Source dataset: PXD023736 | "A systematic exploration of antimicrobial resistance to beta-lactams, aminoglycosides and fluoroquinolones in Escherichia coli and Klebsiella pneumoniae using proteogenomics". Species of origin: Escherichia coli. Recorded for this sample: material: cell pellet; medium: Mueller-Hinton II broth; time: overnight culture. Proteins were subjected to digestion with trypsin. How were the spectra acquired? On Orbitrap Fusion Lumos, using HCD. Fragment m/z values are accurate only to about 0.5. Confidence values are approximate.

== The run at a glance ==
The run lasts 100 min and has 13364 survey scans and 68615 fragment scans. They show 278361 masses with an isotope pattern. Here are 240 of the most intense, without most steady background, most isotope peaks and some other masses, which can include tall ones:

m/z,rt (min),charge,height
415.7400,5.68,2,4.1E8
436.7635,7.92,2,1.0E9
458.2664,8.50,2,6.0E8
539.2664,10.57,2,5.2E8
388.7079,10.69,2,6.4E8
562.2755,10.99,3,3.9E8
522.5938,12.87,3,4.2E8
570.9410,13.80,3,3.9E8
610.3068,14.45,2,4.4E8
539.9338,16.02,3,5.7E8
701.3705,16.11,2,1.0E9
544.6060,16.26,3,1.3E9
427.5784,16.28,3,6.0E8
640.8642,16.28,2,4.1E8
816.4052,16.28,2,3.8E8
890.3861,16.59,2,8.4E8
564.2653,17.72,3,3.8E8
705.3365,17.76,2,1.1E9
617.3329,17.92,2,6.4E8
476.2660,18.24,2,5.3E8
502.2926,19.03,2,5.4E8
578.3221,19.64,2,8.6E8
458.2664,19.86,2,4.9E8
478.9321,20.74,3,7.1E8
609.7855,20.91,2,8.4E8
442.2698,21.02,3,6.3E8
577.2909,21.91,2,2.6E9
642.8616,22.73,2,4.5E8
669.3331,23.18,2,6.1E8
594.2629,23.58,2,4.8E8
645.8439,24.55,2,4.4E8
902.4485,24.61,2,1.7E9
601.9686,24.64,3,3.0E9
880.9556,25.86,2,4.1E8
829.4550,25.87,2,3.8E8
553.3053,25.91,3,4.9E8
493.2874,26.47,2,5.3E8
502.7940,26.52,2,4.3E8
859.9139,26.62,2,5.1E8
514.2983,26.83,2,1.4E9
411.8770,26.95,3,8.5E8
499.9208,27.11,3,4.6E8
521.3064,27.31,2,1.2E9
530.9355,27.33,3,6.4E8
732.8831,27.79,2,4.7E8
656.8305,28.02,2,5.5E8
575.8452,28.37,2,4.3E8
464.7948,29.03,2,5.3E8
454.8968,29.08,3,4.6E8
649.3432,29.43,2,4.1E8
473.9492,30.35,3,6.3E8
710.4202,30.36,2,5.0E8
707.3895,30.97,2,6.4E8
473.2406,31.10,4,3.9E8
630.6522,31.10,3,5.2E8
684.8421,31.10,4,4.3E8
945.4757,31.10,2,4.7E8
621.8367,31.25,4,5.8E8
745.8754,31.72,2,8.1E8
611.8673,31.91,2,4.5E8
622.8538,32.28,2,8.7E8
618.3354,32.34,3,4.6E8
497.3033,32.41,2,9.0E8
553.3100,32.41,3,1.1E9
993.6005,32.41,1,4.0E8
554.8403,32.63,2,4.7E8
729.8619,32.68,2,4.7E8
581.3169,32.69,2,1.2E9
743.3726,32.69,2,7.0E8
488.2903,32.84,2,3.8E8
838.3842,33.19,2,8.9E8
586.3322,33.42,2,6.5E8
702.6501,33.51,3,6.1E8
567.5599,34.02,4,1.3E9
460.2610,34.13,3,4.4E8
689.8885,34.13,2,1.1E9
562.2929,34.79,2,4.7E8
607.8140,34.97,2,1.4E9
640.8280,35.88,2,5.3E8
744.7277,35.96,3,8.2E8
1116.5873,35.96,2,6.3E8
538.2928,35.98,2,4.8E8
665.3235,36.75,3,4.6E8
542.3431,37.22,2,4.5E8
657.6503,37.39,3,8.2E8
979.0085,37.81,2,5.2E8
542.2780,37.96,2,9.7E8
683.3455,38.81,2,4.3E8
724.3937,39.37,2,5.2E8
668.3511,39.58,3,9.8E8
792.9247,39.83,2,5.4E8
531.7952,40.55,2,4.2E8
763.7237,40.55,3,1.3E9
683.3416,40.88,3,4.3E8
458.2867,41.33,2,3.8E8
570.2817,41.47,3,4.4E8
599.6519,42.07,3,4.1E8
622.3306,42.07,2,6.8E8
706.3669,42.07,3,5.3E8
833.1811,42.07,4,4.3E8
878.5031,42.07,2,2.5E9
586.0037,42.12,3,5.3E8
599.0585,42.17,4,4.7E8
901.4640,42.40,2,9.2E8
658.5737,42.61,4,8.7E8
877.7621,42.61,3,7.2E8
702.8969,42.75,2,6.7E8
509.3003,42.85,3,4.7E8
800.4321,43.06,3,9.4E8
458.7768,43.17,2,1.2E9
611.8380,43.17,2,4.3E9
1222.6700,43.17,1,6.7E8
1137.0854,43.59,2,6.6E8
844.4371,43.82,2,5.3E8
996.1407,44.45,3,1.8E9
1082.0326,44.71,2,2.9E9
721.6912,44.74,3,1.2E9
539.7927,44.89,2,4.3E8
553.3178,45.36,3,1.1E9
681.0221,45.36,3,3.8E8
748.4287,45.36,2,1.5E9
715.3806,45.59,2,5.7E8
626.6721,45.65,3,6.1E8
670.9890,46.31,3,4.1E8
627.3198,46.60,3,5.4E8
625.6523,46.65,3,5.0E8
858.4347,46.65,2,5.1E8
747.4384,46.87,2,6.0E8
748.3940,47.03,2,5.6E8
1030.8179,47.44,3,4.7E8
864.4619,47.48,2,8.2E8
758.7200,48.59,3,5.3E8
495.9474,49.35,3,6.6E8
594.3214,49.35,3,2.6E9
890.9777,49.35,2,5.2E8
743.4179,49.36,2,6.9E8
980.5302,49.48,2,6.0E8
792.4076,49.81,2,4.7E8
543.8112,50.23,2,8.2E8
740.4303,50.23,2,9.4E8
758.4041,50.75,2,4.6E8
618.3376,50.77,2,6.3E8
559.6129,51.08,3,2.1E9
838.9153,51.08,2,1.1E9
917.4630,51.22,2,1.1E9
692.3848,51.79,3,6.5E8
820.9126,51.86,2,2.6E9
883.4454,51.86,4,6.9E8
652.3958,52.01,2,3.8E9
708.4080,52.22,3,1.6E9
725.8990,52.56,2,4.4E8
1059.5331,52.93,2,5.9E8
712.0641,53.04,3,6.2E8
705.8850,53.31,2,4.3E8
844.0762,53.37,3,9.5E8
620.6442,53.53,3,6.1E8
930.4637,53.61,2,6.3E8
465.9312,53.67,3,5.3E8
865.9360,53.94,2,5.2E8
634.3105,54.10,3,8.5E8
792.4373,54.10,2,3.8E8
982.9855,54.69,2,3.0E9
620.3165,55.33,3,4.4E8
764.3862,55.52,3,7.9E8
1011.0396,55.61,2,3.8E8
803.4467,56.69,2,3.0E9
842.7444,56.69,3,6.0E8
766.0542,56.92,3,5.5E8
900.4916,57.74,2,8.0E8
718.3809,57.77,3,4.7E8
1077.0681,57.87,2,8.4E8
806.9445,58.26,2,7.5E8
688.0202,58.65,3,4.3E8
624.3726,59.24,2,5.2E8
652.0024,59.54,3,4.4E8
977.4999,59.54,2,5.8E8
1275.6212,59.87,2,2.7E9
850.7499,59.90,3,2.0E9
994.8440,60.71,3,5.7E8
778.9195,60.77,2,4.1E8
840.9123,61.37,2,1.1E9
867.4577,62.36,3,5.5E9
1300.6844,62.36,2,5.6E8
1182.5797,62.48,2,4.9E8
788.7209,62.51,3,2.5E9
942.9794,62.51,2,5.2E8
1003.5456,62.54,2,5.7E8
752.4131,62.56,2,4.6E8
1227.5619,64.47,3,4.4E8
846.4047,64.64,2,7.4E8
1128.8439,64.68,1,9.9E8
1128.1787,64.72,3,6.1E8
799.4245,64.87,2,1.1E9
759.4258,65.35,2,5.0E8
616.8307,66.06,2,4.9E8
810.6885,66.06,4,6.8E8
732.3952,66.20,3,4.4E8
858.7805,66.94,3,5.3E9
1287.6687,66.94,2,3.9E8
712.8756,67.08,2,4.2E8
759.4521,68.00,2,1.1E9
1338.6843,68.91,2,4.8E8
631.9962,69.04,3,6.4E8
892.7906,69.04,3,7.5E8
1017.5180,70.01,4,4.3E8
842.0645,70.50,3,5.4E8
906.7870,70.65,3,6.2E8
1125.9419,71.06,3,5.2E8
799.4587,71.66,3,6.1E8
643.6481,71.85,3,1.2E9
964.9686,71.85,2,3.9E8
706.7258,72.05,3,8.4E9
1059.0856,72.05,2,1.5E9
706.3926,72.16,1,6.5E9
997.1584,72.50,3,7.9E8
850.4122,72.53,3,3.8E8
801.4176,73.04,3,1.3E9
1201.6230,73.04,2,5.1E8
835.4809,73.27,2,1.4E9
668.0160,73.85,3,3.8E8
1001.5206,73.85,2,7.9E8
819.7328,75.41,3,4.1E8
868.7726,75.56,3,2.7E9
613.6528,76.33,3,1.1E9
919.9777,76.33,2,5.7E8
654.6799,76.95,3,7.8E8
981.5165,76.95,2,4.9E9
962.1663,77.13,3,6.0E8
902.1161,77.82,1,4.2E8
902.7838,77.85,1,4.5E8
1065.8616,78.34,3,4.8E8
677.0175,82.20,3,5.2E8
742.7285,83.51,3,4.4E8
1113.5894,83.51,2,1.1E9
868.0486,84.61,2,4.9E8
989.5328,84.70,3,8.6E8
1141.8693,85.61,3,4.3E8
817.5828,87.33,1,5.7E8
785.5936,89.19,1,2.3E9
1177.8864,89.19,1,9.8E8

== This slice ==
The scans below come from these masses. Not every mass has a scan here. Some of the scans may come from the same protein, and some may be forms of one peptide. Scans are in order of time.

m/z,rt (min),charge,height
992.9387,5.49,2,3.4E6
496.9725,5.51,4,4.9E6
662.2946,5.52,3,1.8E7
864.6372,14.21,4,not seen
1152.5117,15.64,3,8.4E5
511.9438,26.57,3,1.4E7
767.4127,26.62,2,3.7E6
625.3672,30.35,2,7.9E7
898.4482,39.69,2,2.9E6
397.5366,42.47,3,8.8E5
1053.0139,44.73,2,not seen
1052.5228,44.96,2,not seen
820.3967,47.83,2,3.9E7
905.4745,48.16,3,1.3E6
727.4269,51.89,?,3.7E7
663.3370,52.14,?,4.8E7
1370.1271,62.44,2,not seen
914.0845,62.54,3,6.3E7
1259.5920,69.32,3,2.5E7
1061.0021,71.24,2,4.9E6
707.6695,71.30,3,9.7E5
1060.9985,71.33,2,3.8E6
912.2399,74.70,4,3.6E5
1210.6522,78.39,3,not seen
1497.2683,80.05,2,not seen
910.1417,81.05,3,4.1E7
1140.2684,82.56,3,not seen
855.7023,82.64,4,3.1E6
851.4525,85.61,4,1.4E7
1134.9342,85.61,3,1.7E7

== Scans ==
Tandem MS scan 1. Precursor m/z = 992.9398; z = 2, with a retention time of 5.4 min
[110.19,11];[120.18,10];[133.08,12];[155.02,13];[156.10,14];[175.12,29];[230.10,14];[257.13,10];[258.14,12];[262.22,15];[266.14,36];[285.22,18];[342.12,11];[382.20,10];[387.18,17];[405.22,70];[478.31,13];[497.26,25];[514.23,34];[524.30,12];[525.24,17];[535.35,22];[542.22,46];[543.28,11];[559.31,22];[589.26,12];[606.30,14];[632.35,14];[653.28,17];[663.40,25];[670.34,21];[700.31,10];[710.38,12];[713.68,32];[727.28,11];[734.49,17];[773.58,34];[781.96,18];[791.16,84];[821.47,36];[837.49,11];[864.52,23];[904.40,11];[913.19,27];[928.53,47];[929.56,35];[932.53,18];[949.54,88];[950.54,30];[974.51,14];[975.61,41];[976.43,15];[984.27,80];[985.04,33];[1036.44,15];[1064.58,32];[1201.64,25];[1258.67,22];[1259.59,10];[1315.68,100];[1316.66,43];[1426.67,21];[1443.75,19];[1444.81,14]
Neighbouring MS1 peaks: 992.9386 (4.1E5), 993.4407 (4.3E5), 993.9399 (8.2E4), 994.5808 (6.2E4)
Peak assignments:
175.12,y_1 +R
478.31,y_4 +TTT
535.35,y_5 +G
606.30,y_6 +A
663.40,y_7 +G
734.49,y_8 +A
821.47,y_9 +S
949.54,y_10 +Q
1064.58,y_11 +D
1201.64,y_12 +H
1258.67,y_13 +G
1315.68,y_14 +G
1443.75,y_15 +Q
791.16,y_16^2 +H
864.52,y_17^2 +F
913.19,y_18^2 +P
258.14,b_2 +C(+57.02)P
405.22,b_3 +F
542.22,b_4 +H
670.34,b_5 +Q
727.28,b_6 +G
1036.44,b_9 +GHD
589.26,y_6-NH3
932.53,y_10-NH3
1426.67,y_15-NH3
781.96,y_16-H2O^2
387.18,b_3-H2O
524.30,b_4-H2O
525.24,b_4-NH3
653.28,b_5-NH3
710.38,b_6-NH3
904.40,b_8-NH3
133.08,a_1
230.10,a_2
514.23,a_4
984.27,p-H2O^2
110.19,imm H
120.18,imm F
543.28,b_4+i
950.54,y_10+i
1259.59,y_13+i
1316.66,y_14+i
1444.81,y_15+i
ID: C(+57.02)PFHQGGHDQSAGAGTTTR
Est. probability: 0.99
Protein: Catalase-peroxidase 1 (katG1, Q7A978) (or a close relative)

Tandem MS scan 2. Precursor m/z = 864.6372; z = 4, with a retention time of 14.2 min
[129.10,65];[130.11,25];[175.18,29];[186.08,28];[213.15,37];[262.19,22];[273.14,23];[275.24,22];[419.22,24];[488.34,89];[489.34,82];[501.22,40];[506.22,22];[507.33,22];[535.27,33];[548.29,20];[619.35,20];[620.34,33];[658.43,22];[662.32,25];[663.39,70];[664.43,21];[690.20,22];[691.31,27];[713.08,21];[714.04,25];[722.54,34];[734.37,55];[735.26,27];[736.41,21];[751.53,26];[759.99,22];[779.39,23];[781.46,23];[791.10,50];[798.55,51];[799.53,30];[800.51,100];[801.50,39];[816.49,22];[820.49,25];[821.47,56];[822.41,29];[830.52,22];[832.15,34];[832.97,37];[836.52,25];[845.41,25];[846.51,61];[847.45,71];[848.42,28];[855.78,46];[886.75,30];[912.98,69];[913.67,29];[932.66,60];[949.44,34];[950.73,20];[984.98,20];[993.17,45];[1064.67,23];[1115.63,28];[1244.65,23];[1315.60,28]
Relative to scan 1, this peptide measures about 1470.65 Da heavier. The peaks in common include that scan's y_5, y_7, y_8, y_9, y_10, y_14, y_16^2 and y_18^2.
Peak assignments:
175.18,y_1 +R
535.27,y_5
663.39,y_7 +GA
734.37,y_8 +A
821.47,y_9 +S
949.44,y_10 +Q
1315.60,y_14
658.43,y_14^2
722.54,y_15^2 +Q
791.10,y_16^2 +H
912.98,y_18^2 +PF
993.17,y_19^2 +C(+57.02)
662.32,y_19^3
886.75,y_26^3
932.66,y_27^3 +H
548.29,b_5
816.49,b_15^2
836.52,b_23^3
664.43,y_7+i
735.26,y_8+i
822.41,y_9+i
ID: (+42.01)-STSDDIHNTTATGKC(+57.02)PFHQGGHDQSAGAGTTTR
Est. probability: 0.98
Protein: Catalase-peroxidase 1 (katG1, Q7A978) (or a close relative)

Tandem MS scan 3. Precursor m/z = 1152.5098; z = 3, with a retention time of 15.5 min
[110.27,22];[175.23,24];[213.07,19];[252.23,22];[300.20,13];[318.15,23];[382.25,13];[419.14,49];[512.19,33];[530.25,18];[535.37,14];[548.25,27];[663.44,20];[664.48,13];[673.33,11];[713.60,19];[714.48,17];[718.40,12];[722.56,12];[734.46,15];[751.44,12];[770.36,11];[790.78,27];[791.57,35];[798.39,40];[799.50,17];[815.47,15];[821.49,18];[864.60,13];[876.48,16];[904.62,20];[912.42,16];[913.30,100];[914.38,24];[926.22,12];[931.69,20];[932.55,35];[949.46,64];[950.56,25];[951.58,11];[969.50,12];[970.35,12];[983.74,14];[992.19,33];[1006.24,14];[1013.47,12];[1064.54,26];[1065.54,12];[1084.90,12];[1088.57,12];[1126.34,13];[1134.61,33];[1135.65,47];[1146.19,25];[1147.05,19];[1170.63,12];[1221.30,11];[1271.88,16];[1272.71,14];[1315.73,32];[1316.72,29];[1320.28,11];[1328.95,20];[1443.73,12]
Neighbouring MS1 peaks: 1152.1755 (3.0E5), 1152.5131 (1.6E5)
Same neutral mass as scan 2, at another charge. Shared peaks include scan 2's y_7, y_8, y_9, y_10, y_14, y_15^2, y_16^2 and y_18^2.
Peak assignments:
175.23,y_1 +R
535.37,y_5
663.44,y_7 +GA
734.46,y_8 +A
821.49,y_9 +S
949.46,y_10 +Q
1064.54,y_11 +D
1315.73,y_14 +GGH
1443.73,y_15 +Q
722.56,y_15^2
790.78,y_16^2 +H
864.60,y_17^2 +F
913.30,y_18^2 +P
970.35,y_28^3
318.15,b_3 +(+42.01)-STS
548.25,b_5 +DD
798.39,b_7 +IH
912.42,b_8 +N
1013.47,b_9 +T
213.07,b_2-H2O
300.20,b_3-H2O
530.25,b_5-H2O
770.36,a_7
110.27,imm H
799.50,b_7+i
950.56,y_10+i
1065.54,y_11+i
1316.72,y_14+i
ID: (+42.01)-STSDDIHNTTATGKC(+57.02)PFHQGGHDQSAGAGTTTR
Est. probability: 0.99
Protein: Catalase-peroxidase 1 (katG1, Q7A978) (or a close relative)

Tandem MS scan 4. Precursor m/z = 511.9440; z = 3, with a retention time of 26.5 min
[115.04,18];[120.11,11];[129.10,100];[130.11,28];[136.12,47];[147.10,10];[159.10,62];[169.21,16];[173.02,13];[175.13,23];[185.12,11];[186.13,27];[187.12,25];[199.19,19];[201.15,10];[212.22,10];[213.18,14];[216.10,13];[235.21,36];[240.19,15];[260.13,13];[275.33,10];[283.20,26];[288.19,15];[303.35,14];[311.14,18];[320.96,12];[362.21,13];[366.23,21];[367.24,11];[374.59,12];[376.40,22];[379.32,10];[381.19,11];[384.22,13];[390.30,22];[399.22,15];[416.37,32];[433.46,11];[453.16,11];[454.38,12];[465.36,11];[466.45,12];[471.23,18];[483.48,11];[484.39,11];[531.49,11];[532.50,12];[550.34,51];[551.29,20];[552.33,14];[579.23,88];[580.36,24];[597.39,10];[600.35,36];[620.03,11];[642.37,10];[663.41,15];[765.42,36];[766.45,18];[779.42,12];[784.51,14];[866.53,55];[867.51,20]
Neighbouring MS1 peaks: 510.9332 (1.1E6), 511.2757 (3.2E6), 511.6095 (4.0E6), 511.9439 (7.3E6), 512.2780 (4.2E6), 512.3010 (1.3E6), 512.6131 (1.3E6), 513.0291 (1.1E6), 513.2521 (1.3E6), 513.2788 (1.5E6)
Peak assignments:
175.13,y_1 +R
288.19,y_2 +L
416.37,y_3 +Q
579.23,y_4 +Y
765.42,y_5 +W
866.53,y_6 +T
483.48,y_7^2 +V
186.13,b_2 +GK
283.20,b_3 +P
399.22,y_3-NH3
376.40,b_8-H2O^2
136.12,imm Y
159.10,imm W
580.36,y_4+i
766.45,y_5+i
867.51,y_6+i
ID: GKPGQTVTWYQLR
Est. probability: 0.99
Protein: Uncharacterized protein YaiA (yaiA, P0AAN7)

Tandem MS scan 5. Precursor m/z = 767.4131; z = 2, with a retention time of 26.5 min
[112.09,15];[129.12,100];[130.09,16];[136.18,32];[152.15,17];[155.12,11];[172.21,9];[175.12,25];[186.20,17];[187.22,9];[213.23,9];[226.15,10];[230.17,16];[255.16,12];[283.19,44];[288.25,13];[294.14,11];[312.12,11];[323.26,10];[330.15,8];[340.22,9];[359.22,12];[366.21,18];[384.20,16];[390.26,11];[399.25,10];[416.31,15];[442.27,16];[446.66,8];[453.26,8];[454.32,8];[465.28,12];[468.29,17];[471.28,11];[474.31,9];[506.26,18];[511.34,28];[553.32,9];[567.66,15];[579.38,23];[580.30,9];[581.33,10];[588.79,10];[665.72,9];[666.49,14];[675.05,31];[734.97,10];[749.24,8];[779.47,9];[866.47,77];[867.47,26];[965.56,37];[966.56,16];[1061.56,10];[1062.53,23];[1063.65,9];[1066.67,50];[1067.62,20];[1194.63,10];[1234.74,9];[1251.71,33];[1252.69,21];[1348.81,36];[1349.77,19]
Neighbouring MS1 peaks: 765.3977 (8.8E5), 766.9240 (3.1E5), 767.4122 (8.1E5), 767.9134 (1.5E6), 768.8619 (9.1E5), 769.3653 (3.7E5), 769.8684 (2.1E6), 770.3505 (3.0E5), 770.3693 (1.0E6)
Same neutral mass as scan 4, at another charge and at about the same time. Shared peaks include scan 4's b_2, b_3, y_1, y_2, y_3, y_4 and y_6.
Peak assignments:
175.12,y_1 +R
288.25,y_2 +L
416.31,y_3 +Q
579.38,y_4 +Y
866.47,y_6 +TW
965.56,y_7 +V
1066.67,y_8 +T
1194.63,y_9 +Q
1251.71,y_10 +G
1348.81,y_11 +P
675.05,y_11^2
186.20,b_2 +GK
283.19,b_3 +P
340.22,b_4 +G
468.29,b_5 +Q
399.25,y_3-NH3
323.26,b_4-NH3
255.16,a_3
136.18,imm Y
580.30,y_4+i
867.47,y_6+i
966.56,y_7+i
1067.62,y_8+i
1252.69,y_10+i
1349.77,y_11+i
ID: GKPGQTVTWYQLR
Est. probability: 0.99
Protein: Uncharacterized protein YaiA (yaiA, P0AAN7)

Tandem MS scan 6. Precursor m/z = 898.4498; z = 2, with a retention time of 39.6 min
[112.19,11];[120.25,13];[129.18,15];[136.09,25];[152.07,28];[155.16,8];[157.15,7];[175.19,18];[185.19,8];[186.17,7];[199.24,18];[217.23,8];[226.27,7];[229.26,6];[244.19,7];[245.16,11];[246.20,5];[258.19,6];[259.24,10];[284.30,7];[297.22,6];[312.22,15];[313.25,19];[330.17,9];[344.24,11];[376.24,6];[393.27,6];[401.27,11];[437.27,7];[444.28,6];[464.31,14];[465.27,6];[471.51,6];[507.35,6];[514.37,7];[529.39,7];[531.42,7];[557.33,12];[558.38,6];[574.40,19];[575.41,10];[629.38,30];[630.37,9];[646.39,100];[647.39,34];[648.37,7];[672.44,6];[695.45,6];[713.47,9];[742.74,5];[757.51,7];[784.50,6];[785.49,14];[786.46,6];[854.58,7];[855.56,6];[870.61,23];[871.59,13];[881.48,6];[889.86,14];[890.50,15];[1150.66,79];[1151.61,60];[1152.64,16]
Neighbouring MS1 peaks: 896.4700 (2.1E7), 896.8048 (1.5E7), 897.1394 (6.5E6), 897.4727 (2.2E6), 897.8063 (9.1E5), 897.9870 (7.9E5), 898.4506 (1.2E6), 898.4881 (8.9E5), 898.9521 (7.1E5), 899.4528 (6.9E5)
Peak assignments:
175.19,y_1 +R
246.20,y_2 +A
393.27,y_3 +F
464.31,y_4 +A
1150.66,y_10
531.42,b_4
646.39,b_5 +D
157.15,y_1-H2O
229.26,y_2-NH3
376.24,y_3-NH3
514.37,b_4-NH3
629.38,b_5-NH3
129.18,a_1
120.25,imm F
630.37,b_5-NH3+i
647.39,b_5+i
1151.61,y_10+i
ID: RFLNDPQAFNEAFAR
Est. probability: 0.99
Protein: Catalase-peroxidase 1 (katG1, Q7A978) (or a close relative)

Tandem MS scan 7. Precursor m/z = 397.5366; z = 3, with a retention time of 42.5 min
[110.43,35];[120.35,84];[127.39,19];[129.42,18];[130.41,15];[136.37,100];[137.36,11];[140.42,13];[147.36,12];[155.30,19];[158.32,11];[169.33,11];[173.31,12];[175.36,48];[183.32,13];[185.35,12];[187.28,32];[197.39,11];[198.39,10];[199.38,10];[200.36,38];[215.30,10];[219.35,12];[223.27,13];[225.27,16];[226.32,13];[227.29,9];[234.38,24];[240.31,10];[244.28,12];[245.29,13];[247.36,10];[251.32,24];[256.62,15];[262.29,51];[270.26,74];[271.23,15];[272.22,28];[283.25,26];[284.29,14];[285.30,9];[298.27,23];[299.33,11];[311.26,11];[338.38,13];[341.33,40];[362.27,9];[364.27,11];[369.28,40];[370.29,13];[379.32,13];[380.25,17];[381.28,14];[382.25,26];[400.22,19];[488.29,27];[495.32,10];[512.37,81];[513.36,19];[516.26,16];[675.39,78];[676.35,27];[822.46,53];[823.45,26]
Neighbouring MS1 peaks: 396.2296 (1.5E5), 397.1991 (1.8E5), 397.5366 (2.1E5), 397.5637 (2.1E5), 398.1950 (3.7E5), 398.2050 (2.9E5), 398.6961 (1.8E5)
Peak assignments: no assignments
ID: unknown

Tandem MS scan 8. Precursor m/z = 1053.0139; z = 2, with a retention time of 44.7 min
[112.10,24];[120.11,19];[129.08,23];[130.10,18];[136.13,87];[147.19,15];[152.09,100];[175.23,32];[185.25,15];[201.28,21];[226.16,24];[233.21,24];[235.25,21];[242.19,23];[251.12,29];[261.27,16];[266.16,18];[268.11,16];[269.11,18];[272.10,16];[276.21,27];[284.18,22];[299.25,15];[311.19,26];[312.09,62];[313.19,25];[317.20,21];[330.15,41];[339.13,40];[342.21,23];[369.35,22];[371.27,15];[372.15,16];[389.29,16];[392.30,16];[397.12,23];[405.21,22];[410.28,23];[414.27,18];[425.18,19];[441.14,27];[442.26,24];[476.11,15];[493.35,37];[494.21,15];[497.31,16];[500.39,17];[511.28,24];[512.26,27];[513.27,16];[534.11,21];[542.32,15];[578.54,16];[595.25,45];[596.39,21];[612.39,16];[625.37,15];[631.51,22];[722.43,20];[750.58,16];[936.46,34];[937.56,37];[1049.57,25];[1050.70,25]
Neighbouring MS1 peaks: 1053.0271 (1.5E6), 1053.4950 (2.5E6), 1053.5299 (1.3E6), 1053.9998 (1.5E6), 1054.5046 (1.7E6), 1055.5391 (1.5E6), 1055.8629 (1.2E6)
Peak assignments:
175.23,y_1 +R
937.56,y_7
1050.70,y_8 +I
261.27,b_2 +FI
389.29,b_3 +Q
371.27,b_3-H2O
233.21,a_2
136.13,imm Y
ID: FIQSTLHLDIPEDYQ(+0.98)ER
Est. probability: 0.15
Alternative assignments: FIQSTLHLDIPEDYQER isolated at M+1 (confidence 0.15)
Deamidation and a 13C precursor both add about 1 Da.
Protein: Methionine import ATP-binding protein MetN (metN, P63356), if the peptide is right

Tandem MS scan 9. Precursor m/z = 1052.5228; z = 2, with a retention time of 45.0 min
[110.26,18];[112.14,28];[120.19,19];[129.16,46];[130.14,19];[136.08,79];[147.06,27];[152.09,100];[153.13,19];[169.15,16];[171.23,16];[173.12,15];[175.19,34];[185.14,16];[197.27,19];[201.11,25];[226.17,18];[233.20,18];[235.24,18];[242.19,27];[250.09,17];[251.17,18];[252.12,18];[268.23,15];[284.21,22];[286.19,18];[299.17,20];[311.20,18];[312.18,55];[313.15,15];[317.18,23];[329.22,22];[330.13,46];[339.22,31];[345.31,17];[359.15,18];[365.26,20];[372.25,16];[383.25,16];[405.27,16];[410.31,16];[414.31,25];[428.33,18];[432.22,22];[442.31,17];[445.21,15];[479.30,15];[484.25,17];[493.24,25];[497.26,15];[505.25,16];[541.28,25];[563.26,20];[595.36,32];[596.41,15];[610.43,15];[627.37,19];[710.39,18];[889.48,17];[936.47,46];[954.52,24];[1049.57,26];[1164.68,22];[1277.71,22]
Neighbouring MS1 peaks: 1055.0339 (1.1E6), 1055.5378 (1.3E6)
Peak assignments:
175.19,y_1 +R
432.22,y_3 +QE
595.36,y_4 +Y
710.39,y_5 +D
936.47,y_7 +PE
1049.57,y_8 +I
1164.68,y_9 +D
1277.71,y_10 +L
286.19,y_2-H2O
414.31,y_3-H2O
372.25,b_3-NH3
233.20,a_2
110.26,imm H
136.08,imm Y
596.41,y_4+i
ID: FIQSTLHLDIPEDYQER
Est. probability: 0.99
Protein: Methionine import ATP-binding protein MetN (metN, P63356)

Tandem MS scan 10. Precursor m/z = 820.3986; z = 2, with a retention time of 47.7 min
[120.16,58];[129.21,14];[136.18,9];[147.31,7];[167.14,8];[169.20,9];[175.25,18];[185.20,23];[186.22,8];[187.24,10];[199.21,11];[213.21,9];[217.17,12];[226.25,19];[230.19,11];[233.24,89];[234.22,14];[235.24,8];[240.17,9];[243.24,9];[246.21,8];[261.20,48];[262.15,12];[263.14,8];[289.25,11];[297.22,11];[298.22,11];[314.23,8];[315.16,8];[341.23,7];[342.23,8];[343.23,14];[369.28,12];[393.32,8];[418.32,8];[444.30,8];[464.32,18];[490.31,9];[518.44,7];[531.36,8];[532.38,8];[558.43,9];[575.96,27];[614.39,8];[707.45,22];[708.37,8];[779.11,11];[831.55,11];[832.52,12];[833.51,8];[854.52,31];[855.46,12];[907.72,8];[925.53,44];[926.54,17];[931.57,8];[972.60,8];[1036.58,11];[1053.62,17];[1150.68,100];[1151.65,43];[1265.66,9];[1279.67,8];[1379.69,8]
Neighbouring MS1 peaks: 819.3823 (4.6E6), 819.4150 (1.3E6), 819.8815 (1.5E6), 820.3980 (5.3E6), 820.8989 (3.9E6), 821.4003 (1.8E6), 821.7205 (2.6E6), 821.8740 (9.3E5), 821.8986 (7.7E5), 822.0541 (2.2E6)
Compared with scan 6, the neutral mass is about 156.10 Da lighter. Recurring here: scan 6's y_1, y_2, y_3, y_4 and y_10. Shifted by that mass: scan 6's b_5 to 490.31 (b_4 here).
Peak assignments:
175.25,y_1 +R
246.21,y_2 +A
393.32,y_3 +F
464.32,y_4 +A
707.45,y_6 +NE
854.52,y_7 +F
925.53,y_8 +A
1053.62,y_9 +Q
1150.68,y_10 +P
575.96,y_10^2
1265.66,y_11 +D
1379.69,y_12 +N
261.20,b_2 +FL
490.31,b_4 +ND
907.72,y_8-H2O
1036.58,y_9-NH3
518.44,y_9-H2O^2
243.24,b_2-H2O
233.24,a_2
708.37,y_6+i
855.46,y_7+i
926.54,y_8+i
1151.65,y_10+i
ID: FLNDPQAFNEAFAR
Est. probability: 0.99
Protein: Catalase-peroxidase 1 (katG1, Q7A978) (or a close relative)

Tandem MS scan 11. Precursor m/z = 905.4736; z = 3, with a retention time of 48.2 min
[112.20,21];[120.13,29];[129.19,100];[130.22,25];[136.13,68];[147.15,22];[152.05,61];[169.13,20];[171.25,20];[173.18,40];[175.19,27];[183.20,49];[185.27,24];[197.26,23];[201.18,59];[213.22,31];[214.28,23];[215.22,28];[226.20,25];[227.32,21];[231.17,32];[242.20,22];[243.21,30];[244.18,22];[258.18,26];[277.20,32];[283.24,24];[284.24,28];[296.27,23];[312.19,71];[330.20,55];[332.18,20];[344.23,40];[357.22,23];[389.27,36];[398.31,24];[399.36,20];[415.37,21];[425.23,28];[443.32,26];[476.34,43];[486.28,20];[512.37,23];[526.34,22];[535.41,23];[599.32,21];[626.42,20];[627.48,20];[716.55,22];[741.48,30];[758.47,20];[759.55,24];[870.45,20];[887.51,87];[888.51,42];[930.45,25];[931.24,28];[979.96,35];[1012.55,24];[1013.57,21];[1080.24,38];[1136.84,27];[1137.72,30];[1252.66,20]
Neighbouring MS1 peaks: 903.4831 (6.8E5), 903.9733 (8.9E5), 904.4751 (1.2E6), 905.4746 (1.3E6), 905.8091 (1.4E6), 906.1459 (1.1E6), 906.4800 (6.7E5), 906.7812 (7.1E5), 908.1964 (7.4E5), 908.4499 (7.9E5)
Peak assignments:
147.15,y_1 +K
332.18,y_3 +GQ
389.27,y_4 +G
476.34,y_5 +S
887.51,y_9
1137.72,y_11 +SY
1252.66,y_12 +D
759.55,y_14^2 +KH
930.45,y_18^2
979.96,y_19^2 +V
1080.24,y_21^2 +SL
1136.84,y_22^2 +L
201.18,b_2 +VT
330.20,b_3 +E
443.32,b_4 +L
129.19,y_1-H2O
258.18,y_2-NH3
870.45,y_9-NH3
183.20,b_2-H2O
312.19,b_3-H2O
425.23,b_4-H2O
173.18,a_2
136.13,imm Y
888.51,y_9+i
ID: VTELLSLVGLGDKHDSYPSNLSGGQK
Est. probability: 0.99
Protein: Methionine import ATP-binding protein MetN (metN, P63356)

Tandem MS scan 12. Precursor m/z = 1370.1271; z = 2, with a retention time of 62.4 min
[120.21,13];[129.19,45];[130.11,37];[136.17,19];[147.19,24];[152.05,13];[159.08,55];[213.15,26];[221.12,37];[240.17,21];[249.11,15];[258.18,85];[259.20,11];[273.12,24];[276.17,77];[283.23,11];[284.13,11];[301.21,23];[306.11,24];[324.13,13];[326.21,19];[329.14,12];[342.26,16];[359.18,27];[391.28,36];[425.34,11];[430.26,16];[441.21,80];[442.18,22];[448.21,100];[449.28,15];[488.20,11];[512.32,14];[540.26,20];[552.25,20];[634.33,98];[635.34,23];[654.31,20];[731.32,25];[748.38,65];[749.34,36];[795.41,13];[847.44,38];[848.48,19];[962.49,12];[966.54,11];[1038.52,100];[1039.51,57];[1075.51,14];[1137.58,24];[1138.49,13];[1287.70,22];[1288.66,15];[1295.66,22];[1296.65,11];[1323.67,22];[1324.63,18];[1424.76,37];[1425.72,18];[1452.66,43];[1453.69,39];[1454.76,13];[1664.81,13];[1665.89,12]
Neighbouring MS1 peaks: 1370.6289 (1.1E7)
Peak assignments:
147.19,y_1 +K
276.17,y_2 +E
391.28,y_3 +D
448.21,y_4 +G
634.33,y_5 +W
748.38,y_6 +N
847.44,y_7 +V
962.49,y_8 +D
1075.51,y_9 +L
1287.70,y_11 +PD
249.11,b_2 +TF
306.11,b_3 +G
1038.52,b_10
1137.58,b_11 +V
1323.67,b_12 +W
1452.66,b_13 +E
1664.81,b_15 +PD
129.19,y_1-H2O
258.18,y_2-H2O
430.26,y_4-H2O
731.32,y_6-NH3
221.12,a_2
425.34,a_4
1295.66,a_12
120.21,imm F
159.08,imm W
449.28,y_4+i
635.34,y_5+i
749.34,y_6+i
848.48,y_7+i
1039.51,b_10+i
1138.49,b_11+i
1288.66,y_11+i
1324.63,b_12+i
1453.69,b_13+i
1665.89,b_15+i
ID: TFGFGAGREDVWEPDLDVNWGDEK
Est. probability: 0.99
Protein: Catalase-peroxidase 1 (katG1, Q7A978) (or a close relative)

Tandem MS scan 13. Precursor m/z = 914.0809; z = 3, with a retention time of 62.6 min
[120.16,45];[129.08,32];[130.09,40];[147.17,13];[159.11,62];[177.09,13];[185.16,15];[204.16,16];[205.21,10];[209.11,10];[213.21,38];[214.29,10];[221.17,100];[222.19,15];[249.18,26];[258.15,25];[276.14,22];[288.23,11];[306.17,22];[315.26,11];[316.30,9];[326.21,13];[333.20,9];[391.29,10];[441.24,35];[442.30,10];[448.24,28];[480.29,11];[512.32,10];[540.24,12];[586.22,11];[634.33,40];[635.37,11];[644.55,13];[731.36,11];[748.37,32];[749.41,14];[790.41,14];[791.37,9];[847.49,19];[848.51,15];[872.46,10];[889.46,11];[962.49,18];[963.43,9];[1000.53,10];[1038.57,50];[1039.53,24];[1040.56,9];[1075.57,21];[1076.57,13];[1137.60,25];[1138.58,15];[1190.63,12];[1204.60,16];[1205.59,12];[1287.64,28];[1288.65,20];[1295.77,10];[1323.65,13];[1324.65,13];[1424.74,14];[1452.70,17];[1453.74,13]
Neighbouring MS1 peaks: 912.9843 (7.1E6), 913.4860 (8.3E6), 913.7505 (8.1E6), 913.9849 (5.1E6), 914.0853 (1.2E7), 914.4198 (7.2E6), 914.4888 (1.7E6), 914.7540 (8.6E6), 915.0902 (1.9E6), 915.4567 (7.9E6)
Peak assignments:
147.17,y_1 +K
276.14,y_2 +E
391.29,y_3 +D
448.24,y_4 +G
634.33,y_5 +W
748.37,y_6 +N
847.49,y_7 +V
962.49,y_8 +D
1075.57,y_9 +L
1190.63,y_10 +D
1287.64,y_11 +P
644.55,y_11^2
249.18,b_2 +TF
306.17,b_3 +G
1038.57,b_10
1137.60,b_11 +V
1323.65,b_12 +W
1452.70,b_13 +E
889.46,b_16^2 +PDL
129.08,y_1-H2O
130.09,y_1-NH3
258.15,y_2-H2O
731.36,y_6-NH3
288.23,b_3-H2O
221.17,a_2
120.16,imm F
159.11,imm W
635.37,y_5+i
749.41,y_6+i
963.43,y_8+i
1039.53,b_10+i
1076.57,y_9+i
1138.58,b_11+i
1288.65,y_11+i
1324.65,b_12+i
1453.74,b_13+i
ID: TFGFGAGREDVWEPDLDVNWGDEK isolated at M+1
Est. probability: 0.85
Protein: Catalase-peroxidase 1 (katG1, Q7A978) (or a close relative)

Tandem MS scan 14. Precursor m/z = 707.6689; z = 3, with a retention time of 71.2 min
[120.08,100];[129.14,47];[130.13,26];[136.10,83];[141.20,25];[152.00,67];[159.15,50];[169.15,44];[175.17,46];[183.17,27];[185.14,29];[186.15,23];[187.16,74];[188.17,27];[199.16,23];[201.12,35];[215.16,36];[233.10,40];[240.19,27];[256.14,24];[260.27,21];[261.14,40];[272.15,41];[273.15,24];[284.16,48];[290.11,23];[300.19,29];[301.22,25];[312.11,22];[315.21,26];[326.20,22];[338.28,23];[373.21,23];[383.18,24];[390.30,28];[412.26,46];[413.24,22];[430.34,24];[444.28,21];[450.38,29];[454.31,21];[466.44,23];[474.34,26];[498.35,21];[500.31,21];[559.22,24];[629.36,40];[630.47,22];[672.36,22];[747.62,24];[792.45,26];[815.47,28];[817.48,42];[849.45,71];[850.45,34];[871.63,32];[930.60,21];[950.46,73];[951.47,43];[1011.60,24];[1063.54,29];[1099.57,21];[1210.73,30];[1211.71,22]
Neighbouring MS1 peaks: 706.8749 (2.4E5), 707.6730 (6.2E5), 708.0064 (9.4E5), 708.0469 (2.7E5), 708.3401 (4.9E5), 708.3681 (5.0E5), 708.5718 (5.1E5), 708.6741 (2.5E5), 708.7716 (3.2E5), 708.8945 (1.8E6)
Peak assignments:
175.17,y_1 +R
338.28,y_2 +Y
466.44,y_3 +Q
629.36,y_4 +Y
315.21,y_4^2
792.45,y_5 +Y
849.45,y_6 +G
950.46,y_7 +T
1063.54,y_8 +L
1210.73,y_9 +F
261.14,b_2 +ME
500.31,b_5 +PAA
233.10,a_2
120.08,imm F
136.10,imm Y
159.15,imm W
850.45,y_6+i
951.47,y_7+i
1211.71,y_9+i
ID: MEPAAPWQFLTGYYQYR
Est. probability: 0.99
Protein: Phosphoethanolamine transferase EptC (eptC, P0CB39)

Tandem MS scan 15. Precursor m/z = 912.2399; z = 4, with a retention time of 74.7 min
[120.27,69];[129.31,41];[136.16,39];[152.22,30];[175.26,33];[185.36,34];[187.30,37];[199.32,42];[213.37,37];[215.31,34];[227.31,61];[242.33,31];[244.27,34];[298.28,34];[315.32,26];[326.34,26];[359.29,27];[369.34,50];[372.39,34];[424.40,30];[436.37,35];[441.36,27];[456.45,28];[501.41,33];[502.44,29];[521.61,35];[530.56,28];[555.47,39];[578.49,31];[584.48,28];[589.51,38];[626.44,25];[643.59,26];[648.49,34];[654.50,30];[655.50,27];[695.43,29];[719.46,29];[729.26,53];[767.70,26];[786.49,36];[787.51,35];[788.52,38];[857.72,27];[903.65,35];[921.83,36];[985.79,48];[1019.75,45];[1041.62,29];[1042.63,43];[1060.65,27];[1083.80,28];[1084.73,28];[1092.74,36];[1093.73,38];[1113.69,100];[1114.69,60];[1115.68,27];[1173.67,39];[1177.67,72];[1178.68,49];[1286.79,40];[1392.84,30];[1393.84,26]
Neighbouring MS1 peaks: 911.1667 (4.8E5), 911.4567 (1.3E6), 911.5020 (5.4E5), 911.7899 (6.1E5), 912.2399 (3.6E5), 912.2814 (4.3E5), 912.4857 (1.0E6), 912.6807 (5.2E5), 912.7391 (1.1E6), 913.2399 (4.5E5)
Peak assignments:
175.26,y_1 +R
436.37,y_4 +GGM(+15.99)
648.49,y_6 +LV
719.46,y_7 +A
1177.67,y_11
589.51,y_11^2
456.45,b_4
555.47,b_5 +V
372.39,b_7^2 +ST
1060.65,b_10 +TES
1173.67,b_11 +L
1286.79,b_12 +L
857.72,b_16^2
921.83,b_17^2 +Q
985.79,b_18^2 +Q
695.43,b_19^3 +L
1092.74,b_20^2 +T
1083.80,b_20-H2O^2
1178.68,y_11+i
ID: ARLDVSTTESLLIDKAQQLTLTAPEMTALVGGM(+15.99)R
Est. probability: 0.85
Protein: Catalase-peroxidase 1 (katG1, Q7A978) (or a close relative)

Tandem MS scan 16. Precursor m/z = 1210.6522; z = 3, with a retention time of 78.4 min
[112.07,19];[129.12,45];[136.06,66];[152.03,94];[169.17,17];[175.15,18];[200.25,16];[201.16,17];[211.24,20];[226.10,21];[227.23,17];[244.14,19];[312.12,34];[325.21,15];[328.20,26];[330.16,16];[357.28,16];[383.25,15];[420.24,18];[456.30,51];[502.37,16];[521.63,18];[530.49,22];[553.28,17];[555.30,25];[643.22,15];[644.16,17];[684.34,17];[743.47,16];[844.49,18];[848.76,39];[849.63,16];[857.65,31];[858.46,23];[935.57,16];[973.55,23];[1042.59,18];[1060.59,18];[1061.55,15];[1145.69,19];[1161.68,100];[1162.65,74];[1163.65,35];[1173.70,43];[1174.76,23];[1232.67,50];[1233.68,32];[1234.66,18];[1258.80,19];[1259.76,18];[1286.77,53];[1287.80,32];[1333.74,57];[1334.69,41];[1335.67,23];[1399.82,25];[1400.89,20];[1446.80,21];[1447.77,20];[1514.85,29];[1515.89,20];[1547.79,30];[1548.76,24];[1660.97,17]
Compared with scan 15, the neutral mass is about 16.00 Da lighter. Recurring here: that scan's b_4, b_5, b_10, b_11, b_12 and y_1. Shifted by that mass: that scan's y_4 to 420.24, y_11 to 1161.68.
Peak assignments:
175.15,y_1 +R
420.24,y_4 +GGM
935.57,y_9
1161.68,y_11 +PE
1232.67,y_12 +A
1333.74,y_13 +T
1446.80,y_14 +L
1547.79,y_15 +T
1660.97,y_16 +L
456.30,b_4
555.30,b_5 +V
743.47,b_7 +ST
844.49,b_8 +T
973.55,b_9 +E
1060.59,b_10 +S
1173.70,b_11 +L
1286.77,b_12 +L
644.16,b_12^2
1399.82,b_13 +I
1514.85,b_14 +D
502.37,y_5-NH3
200.25,a_2
1145.69,a_11
857.65,b_16^2 or y_24^3
1162.65,y_11+i
1174.76,b_11+i
1233.68,y_12+i
1287.80,b_12+i
1334.69,y_13+i
1400.89,b_13+i
1447.77,y_14+i
1515.89,b_14+i
1548.76,y_15+i
ID: ARLDVSTTESLLIDKAQQLTLTAPEMTALVGGMR
Est. probability: 0.99
Protein: Catalase-peroxidase 1 (katG1, Q7A978) (or a close relative)

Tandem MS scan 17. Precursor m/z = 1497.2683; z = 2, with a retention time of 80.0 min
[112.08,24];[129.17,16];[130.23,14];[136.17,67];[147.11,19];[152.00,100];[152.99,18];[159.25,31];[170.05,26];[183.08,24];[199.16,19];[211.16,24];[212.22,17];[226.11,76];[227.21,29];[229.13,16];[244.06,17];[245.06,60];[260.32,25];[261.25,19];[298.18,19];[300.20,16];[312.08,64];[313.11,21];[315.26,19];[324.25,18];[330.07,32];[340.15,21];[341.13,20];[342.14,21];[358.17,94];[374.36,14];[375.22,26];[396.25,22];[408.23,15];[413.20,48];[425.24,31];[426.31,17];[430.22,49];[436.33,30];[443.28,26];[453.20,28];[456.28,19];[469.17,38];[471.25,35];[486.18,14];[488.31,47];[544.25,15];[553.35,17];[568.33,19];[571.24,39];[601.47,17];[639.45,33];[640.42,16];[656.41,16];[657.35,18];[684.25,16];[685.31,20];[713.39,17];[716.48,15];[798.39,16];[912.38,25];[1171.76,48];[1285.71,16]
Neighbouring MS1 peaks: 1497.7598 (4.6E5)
Peak assignments:
147.11,y_1 +K
260.32,y_2 +L
375.22,y_3 +D
488.31,y_4 +I
601.47,y_5 +I
716.48,y_6 +D
1171.76,y_10
1285.71,y_11 +N
245.06,b_2 +ED
358.17,b_3 +L
471.25,b_4 +I
657.35,b_5 +W
129.17,y_1-H2O
340.15,b_3-H2O
453.20,b_4-H2O
330.07,a_3
443.28,a_4
136.17,imm Y
159.25,imm W
ID: EDLIWQDPLPQPIYNPTEQDIIDLK
Est. probability: 0.99
Protein: Catalase-peroxidase 1 (katG1, Q7A978) (or a close relative)

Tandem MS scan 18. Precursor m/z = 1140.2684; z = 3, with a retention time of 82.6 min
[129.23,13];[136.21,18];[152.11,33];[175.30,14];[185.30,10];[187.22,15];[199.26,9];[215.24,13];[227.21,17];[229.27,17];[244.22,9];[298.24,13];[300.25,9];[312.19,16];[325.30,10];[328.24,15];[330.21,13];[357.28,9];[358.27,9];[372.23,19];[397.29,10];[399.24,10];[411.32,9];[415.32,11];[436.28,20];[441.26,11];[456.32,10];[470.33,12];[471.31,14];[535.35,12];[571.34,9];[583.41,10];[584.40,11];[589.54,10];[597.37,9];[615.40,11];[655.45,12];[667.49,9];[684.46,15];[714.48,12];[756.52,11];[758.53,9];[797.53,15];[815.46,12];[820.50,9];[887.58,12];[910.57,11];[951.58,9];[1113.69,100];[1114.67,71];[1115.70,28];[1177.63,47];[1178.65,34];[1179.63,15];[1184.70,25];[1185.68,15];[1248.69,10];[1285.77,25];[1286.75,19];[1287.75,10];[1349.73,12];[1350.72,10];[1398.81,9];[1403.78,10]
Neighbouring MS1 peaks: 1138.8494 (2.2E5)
Relative to scan 15, this peptide measures about 227.15 Da lighter. Recurring here: that scan's y_1, y_4, y_11 and y_11^2. Shifted by that mass: that scan's b_4 to 229.27 (b_2 here), b_5 to 328.24 (b_3 here).
Peak assignments:
175.30,y_1 +R
436.28,y_4 +GGM(+15.99)
535.35,y_5 +V
820.50,y_8 +TAL
951.58,y_9 +M
1177.63,y_11 +PE
589.54,y_11^2
1248.69,y_12 +A
1349.73,y_13 +T
229.27,b_2 +LD
328.24,b_3 +V
415.32,b_4 +S
397.29,b_4-H2O
815.46,b_8-H2O
1398.81,b_13-NH3
300.25,a_3
1178.65,y_11+i
ID: LDVSTTESLLIDKAQQLTLTAPEMTALVGGM(+15.99)R
Est. probability: 0.90
Protein: Catalase-peroxidase 1 (katG1, Q7A978) (or a close relative)

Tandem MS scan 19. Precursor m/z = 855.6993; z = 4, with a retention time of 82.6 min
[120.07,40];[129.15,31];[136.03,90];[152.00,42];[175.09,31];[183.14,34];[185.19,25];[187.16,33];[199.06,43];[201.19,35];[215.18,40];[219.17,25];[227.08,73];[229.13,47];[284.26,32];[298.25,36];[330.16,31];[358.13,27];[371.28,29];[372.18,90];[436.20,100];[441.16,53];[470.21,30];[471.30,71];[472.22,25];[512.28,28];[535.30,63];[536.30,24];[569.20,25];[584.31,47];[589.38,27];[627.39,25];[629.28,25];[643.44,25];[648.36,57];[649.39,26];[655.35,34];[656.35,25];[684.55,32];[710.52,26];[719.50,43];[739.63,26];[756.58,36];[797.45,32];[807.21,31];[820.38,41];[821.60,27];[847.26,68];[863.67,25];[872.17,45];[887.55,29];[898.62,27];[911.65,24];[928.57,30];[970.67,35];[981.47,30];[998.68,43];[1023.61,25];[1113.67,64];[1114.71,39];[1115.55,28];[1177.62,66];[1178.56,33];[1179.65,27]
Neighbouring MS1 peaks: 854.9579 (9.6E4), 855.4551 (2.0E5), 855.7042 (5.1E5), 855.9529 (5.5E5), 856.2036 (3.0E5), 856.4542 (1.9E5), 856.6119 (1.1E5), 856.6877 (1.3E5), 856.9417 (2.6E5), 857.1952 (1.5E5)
Peak assignments:
175.09,y_1 +R
436.20,y_4 +GGM(+15.99)
535.30,y_5 +V
648.36,y_6 +L
719.50,y_7 +A
820.38,y_8 +T
1177.62,y_11 +PEM
229.13,b_2 +LD
872.17,b_16^2
201.19,a_2
589.38,y_11^2 or a_6
928.57,b_17^2 or b_9-H2O
536.30,y_5+i
649.39,y_6+i
1178.56,y_11+i
ID: LDVSTTESLLIDKAQQLTLTAPEMTALVGGM(+15.99)R isolated at M+1
Est. probability: 0.75
Alternative assignments: LDVSTTESLLIDKAQQ(+0.98)LTLTAPEMTALVGGM(+15.99)R (confidence 0.05); LDVSTTESLLIDKAQ(+0.98)QLTLTAPEMTALVGGM(+15.99)R (confidence 0.05)
Deamidation and a 13C precursor both add about 1 Da.
Protein: Catalase-peroxidase 1 (katG1, Q7A978) (or a close relative)

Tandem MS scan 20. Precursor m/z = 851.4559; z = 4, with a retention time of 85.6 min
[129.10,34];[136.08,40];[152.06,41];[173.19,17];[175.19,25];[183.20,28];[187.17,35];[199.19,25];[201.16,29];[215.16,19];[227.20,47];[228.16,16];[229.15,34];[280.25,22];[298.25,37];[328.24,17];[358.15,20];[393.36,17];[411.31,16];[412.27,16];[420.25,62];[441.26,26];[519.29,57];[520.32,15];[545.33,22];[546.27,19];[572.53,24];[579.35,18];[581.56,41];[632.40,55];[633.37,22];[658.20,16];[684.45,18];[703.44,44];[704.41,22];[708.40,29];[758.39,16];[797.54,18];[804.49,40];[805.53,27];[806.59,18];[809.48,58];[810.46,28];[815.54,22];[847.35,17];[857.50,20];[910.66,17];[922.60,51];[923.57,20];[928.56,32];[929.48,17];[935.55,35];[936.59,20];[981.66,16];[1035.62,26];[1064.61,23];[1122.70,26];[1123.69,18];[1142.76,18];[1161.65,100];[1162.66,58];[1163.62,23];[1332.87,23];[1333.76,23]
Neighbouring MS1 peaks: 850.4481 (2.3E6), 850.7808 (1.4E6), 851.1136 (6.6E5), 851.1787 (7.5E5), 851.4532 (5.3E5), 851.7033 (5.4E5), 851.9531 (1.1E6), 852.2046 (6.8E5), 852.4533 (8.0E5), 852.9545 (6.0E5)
Against scan 18, the neutral mass is about 15.99 Da lighter. Recurring here: that scan's b_2, b_3 and y_1. Shifted by that mass: scan 18's y_4 to 420.25, y_5 to 519.29, y_8 to 804.49, y_9 to 935.55, y_11 to 1161.65.
Peak assignments:
175.19,y_1 +R
420.25,y_4 +GGM
519.29,y_5 +V
632.40,y_6 +L
703.44,y_7 +A
804.49,y_8 +T
935.55,y_9 +M
1064.61,y_10 +E
1161.65,y_11 +P
581.56,y_11^2
1333.76,y_13 +TA
229.15,b_2 +LD
328.24,b_3 +V
708.40,b_13^2
928.56,b_17^2
1035.62,b_19^2 +TL
201.16,a_2
847.35,p-H2O^4
520.32,y_5+i
633.37,y_6+i
704.41,y_7+i
805.53,y_8+i
936.59,y_9+i
1162.66,y_11+i
ID: LDVSTTESLLIDKAQQLTLTAPEMTALVGGMR
Est. probability: 0.99
Protein: Catalase-peroxidase 1 (katG1, Q7A978) (or a close relative)

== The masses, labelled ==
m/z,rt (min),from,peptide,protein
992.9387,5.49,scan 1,C(+57.02)PFHQGGHDQSAGAGTTTR,katG1 (or a close relative)
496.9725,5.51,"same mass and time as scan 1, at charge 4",C(+57.02)PFHQGGHDQSAGAGTTTR,katG1 (or a close relative)
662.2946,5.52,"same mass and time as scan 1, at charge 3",C(+57.02)PFHQGGHDQSAGAGTTTR,katG1 (or a close relative)
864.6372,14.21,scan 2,(+42.01)-STSDDIHNTTATGKC(+57.02)PFHQGGHDQSAGAGTTTR,katG1 (or a close relative)
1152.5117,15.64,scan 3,(+42.01)-STSDDIHNTTATGKC(+57.02)PFHQGGHDQSAGAGTTTR,katG1 (or a close relative)
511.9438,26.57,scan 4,GKPGQTVTWYQLR,yaiA
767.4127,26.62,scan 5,GKPGQTVTWYQLR,yaiA
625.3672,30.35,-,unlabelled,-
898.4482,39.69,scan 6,RFLNDPQAFNEAFAR,katG1 (or a close relative)
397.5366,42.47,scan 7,unlabelled,-
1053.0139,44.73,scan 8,FIQSTLHLDIPEDYQ(+0.98)ER (only a guess),"metN, if the peptide is right"
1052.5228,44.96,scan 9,FIQSTLHLDIPEDYQER,metN
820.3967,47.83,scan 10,FLNDPQAFNEAFAR,katG1 (or a close relative)
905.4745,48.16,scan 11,VTELLSLVGLGDKHDSYPSNLSGGQK,metN
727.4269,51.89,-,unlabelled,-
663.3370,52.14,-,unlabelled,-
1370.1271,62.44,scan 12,TFGFGAGREDVWEPDLDVNWGDEK,katG1 (or a close relative)
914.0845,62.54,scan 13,TFGFGAGREDVWEPDLDVNWGDEK isolated at M+1,katG1 (or a close relative)
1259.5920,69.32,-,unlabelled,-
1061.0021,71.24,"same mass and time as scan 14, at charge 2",MEPAAPWQFLTGYYQYR,eptC
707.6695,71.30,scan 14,MEPAAPWQFLTGYYQYR,eptC
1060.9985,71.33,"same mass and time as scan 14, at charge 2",MEPAAPWQFLTGYYQYR,eptC
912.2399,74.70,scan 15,ARLDVSTTESLLIDKAQQLTLTAPEMTALVGGM(+15.99)R,katG1 (or a close relative)
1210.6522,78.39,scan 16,ARLDVSTTESLLIDKAQQLTLTAPEMTALVGGMR,katG1 (or a close relative)
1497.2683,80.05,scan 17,EDLIWQDPLPQPIYNPTEQDIIDLK,katG1 (or a close relative)
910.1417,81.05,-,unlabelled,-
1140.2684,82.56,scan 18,LDVSTTESLLIDKAQQLTLTAPEMTALVGGM(+15.99)R,katG1 (or a close relative)
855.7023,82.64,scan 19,LDVSTTESLLIDKAQQLTLTAPEMTALVGGM(+15.99)R isolated at M+1 (uncertain),katG1 (or a close relative)
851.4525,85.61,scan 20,LDVSTTESLLIDKAQQLTLTAPEMTALVGGMR,katG1 (or a close relative)
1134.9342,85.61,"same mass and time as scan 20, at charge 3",LDVSTTESLLIDKAQQLTLTAPEMTALVGGMR,katG1 (or a close relative)

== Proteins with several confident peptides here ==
- Scans 1, 2, 3, 6, 10, 12, 13, 15, 16, 17, 18, 19 and 20: 8 peptides of Catalase-peroxidase 1 (katG1, Q7A978). These scans cover residues 2-34, 178-201, 392-406, 430-454 and 584-617 of its 726 residues. Each could also come from a close relative.
- Scans 9 and 11: 2 peptides of Methionine import ATP-binding protein MetN (metN, P63356). These scans cover residues 121-146 and 240-256 of its 343 residues. Scan 8 may belong here too.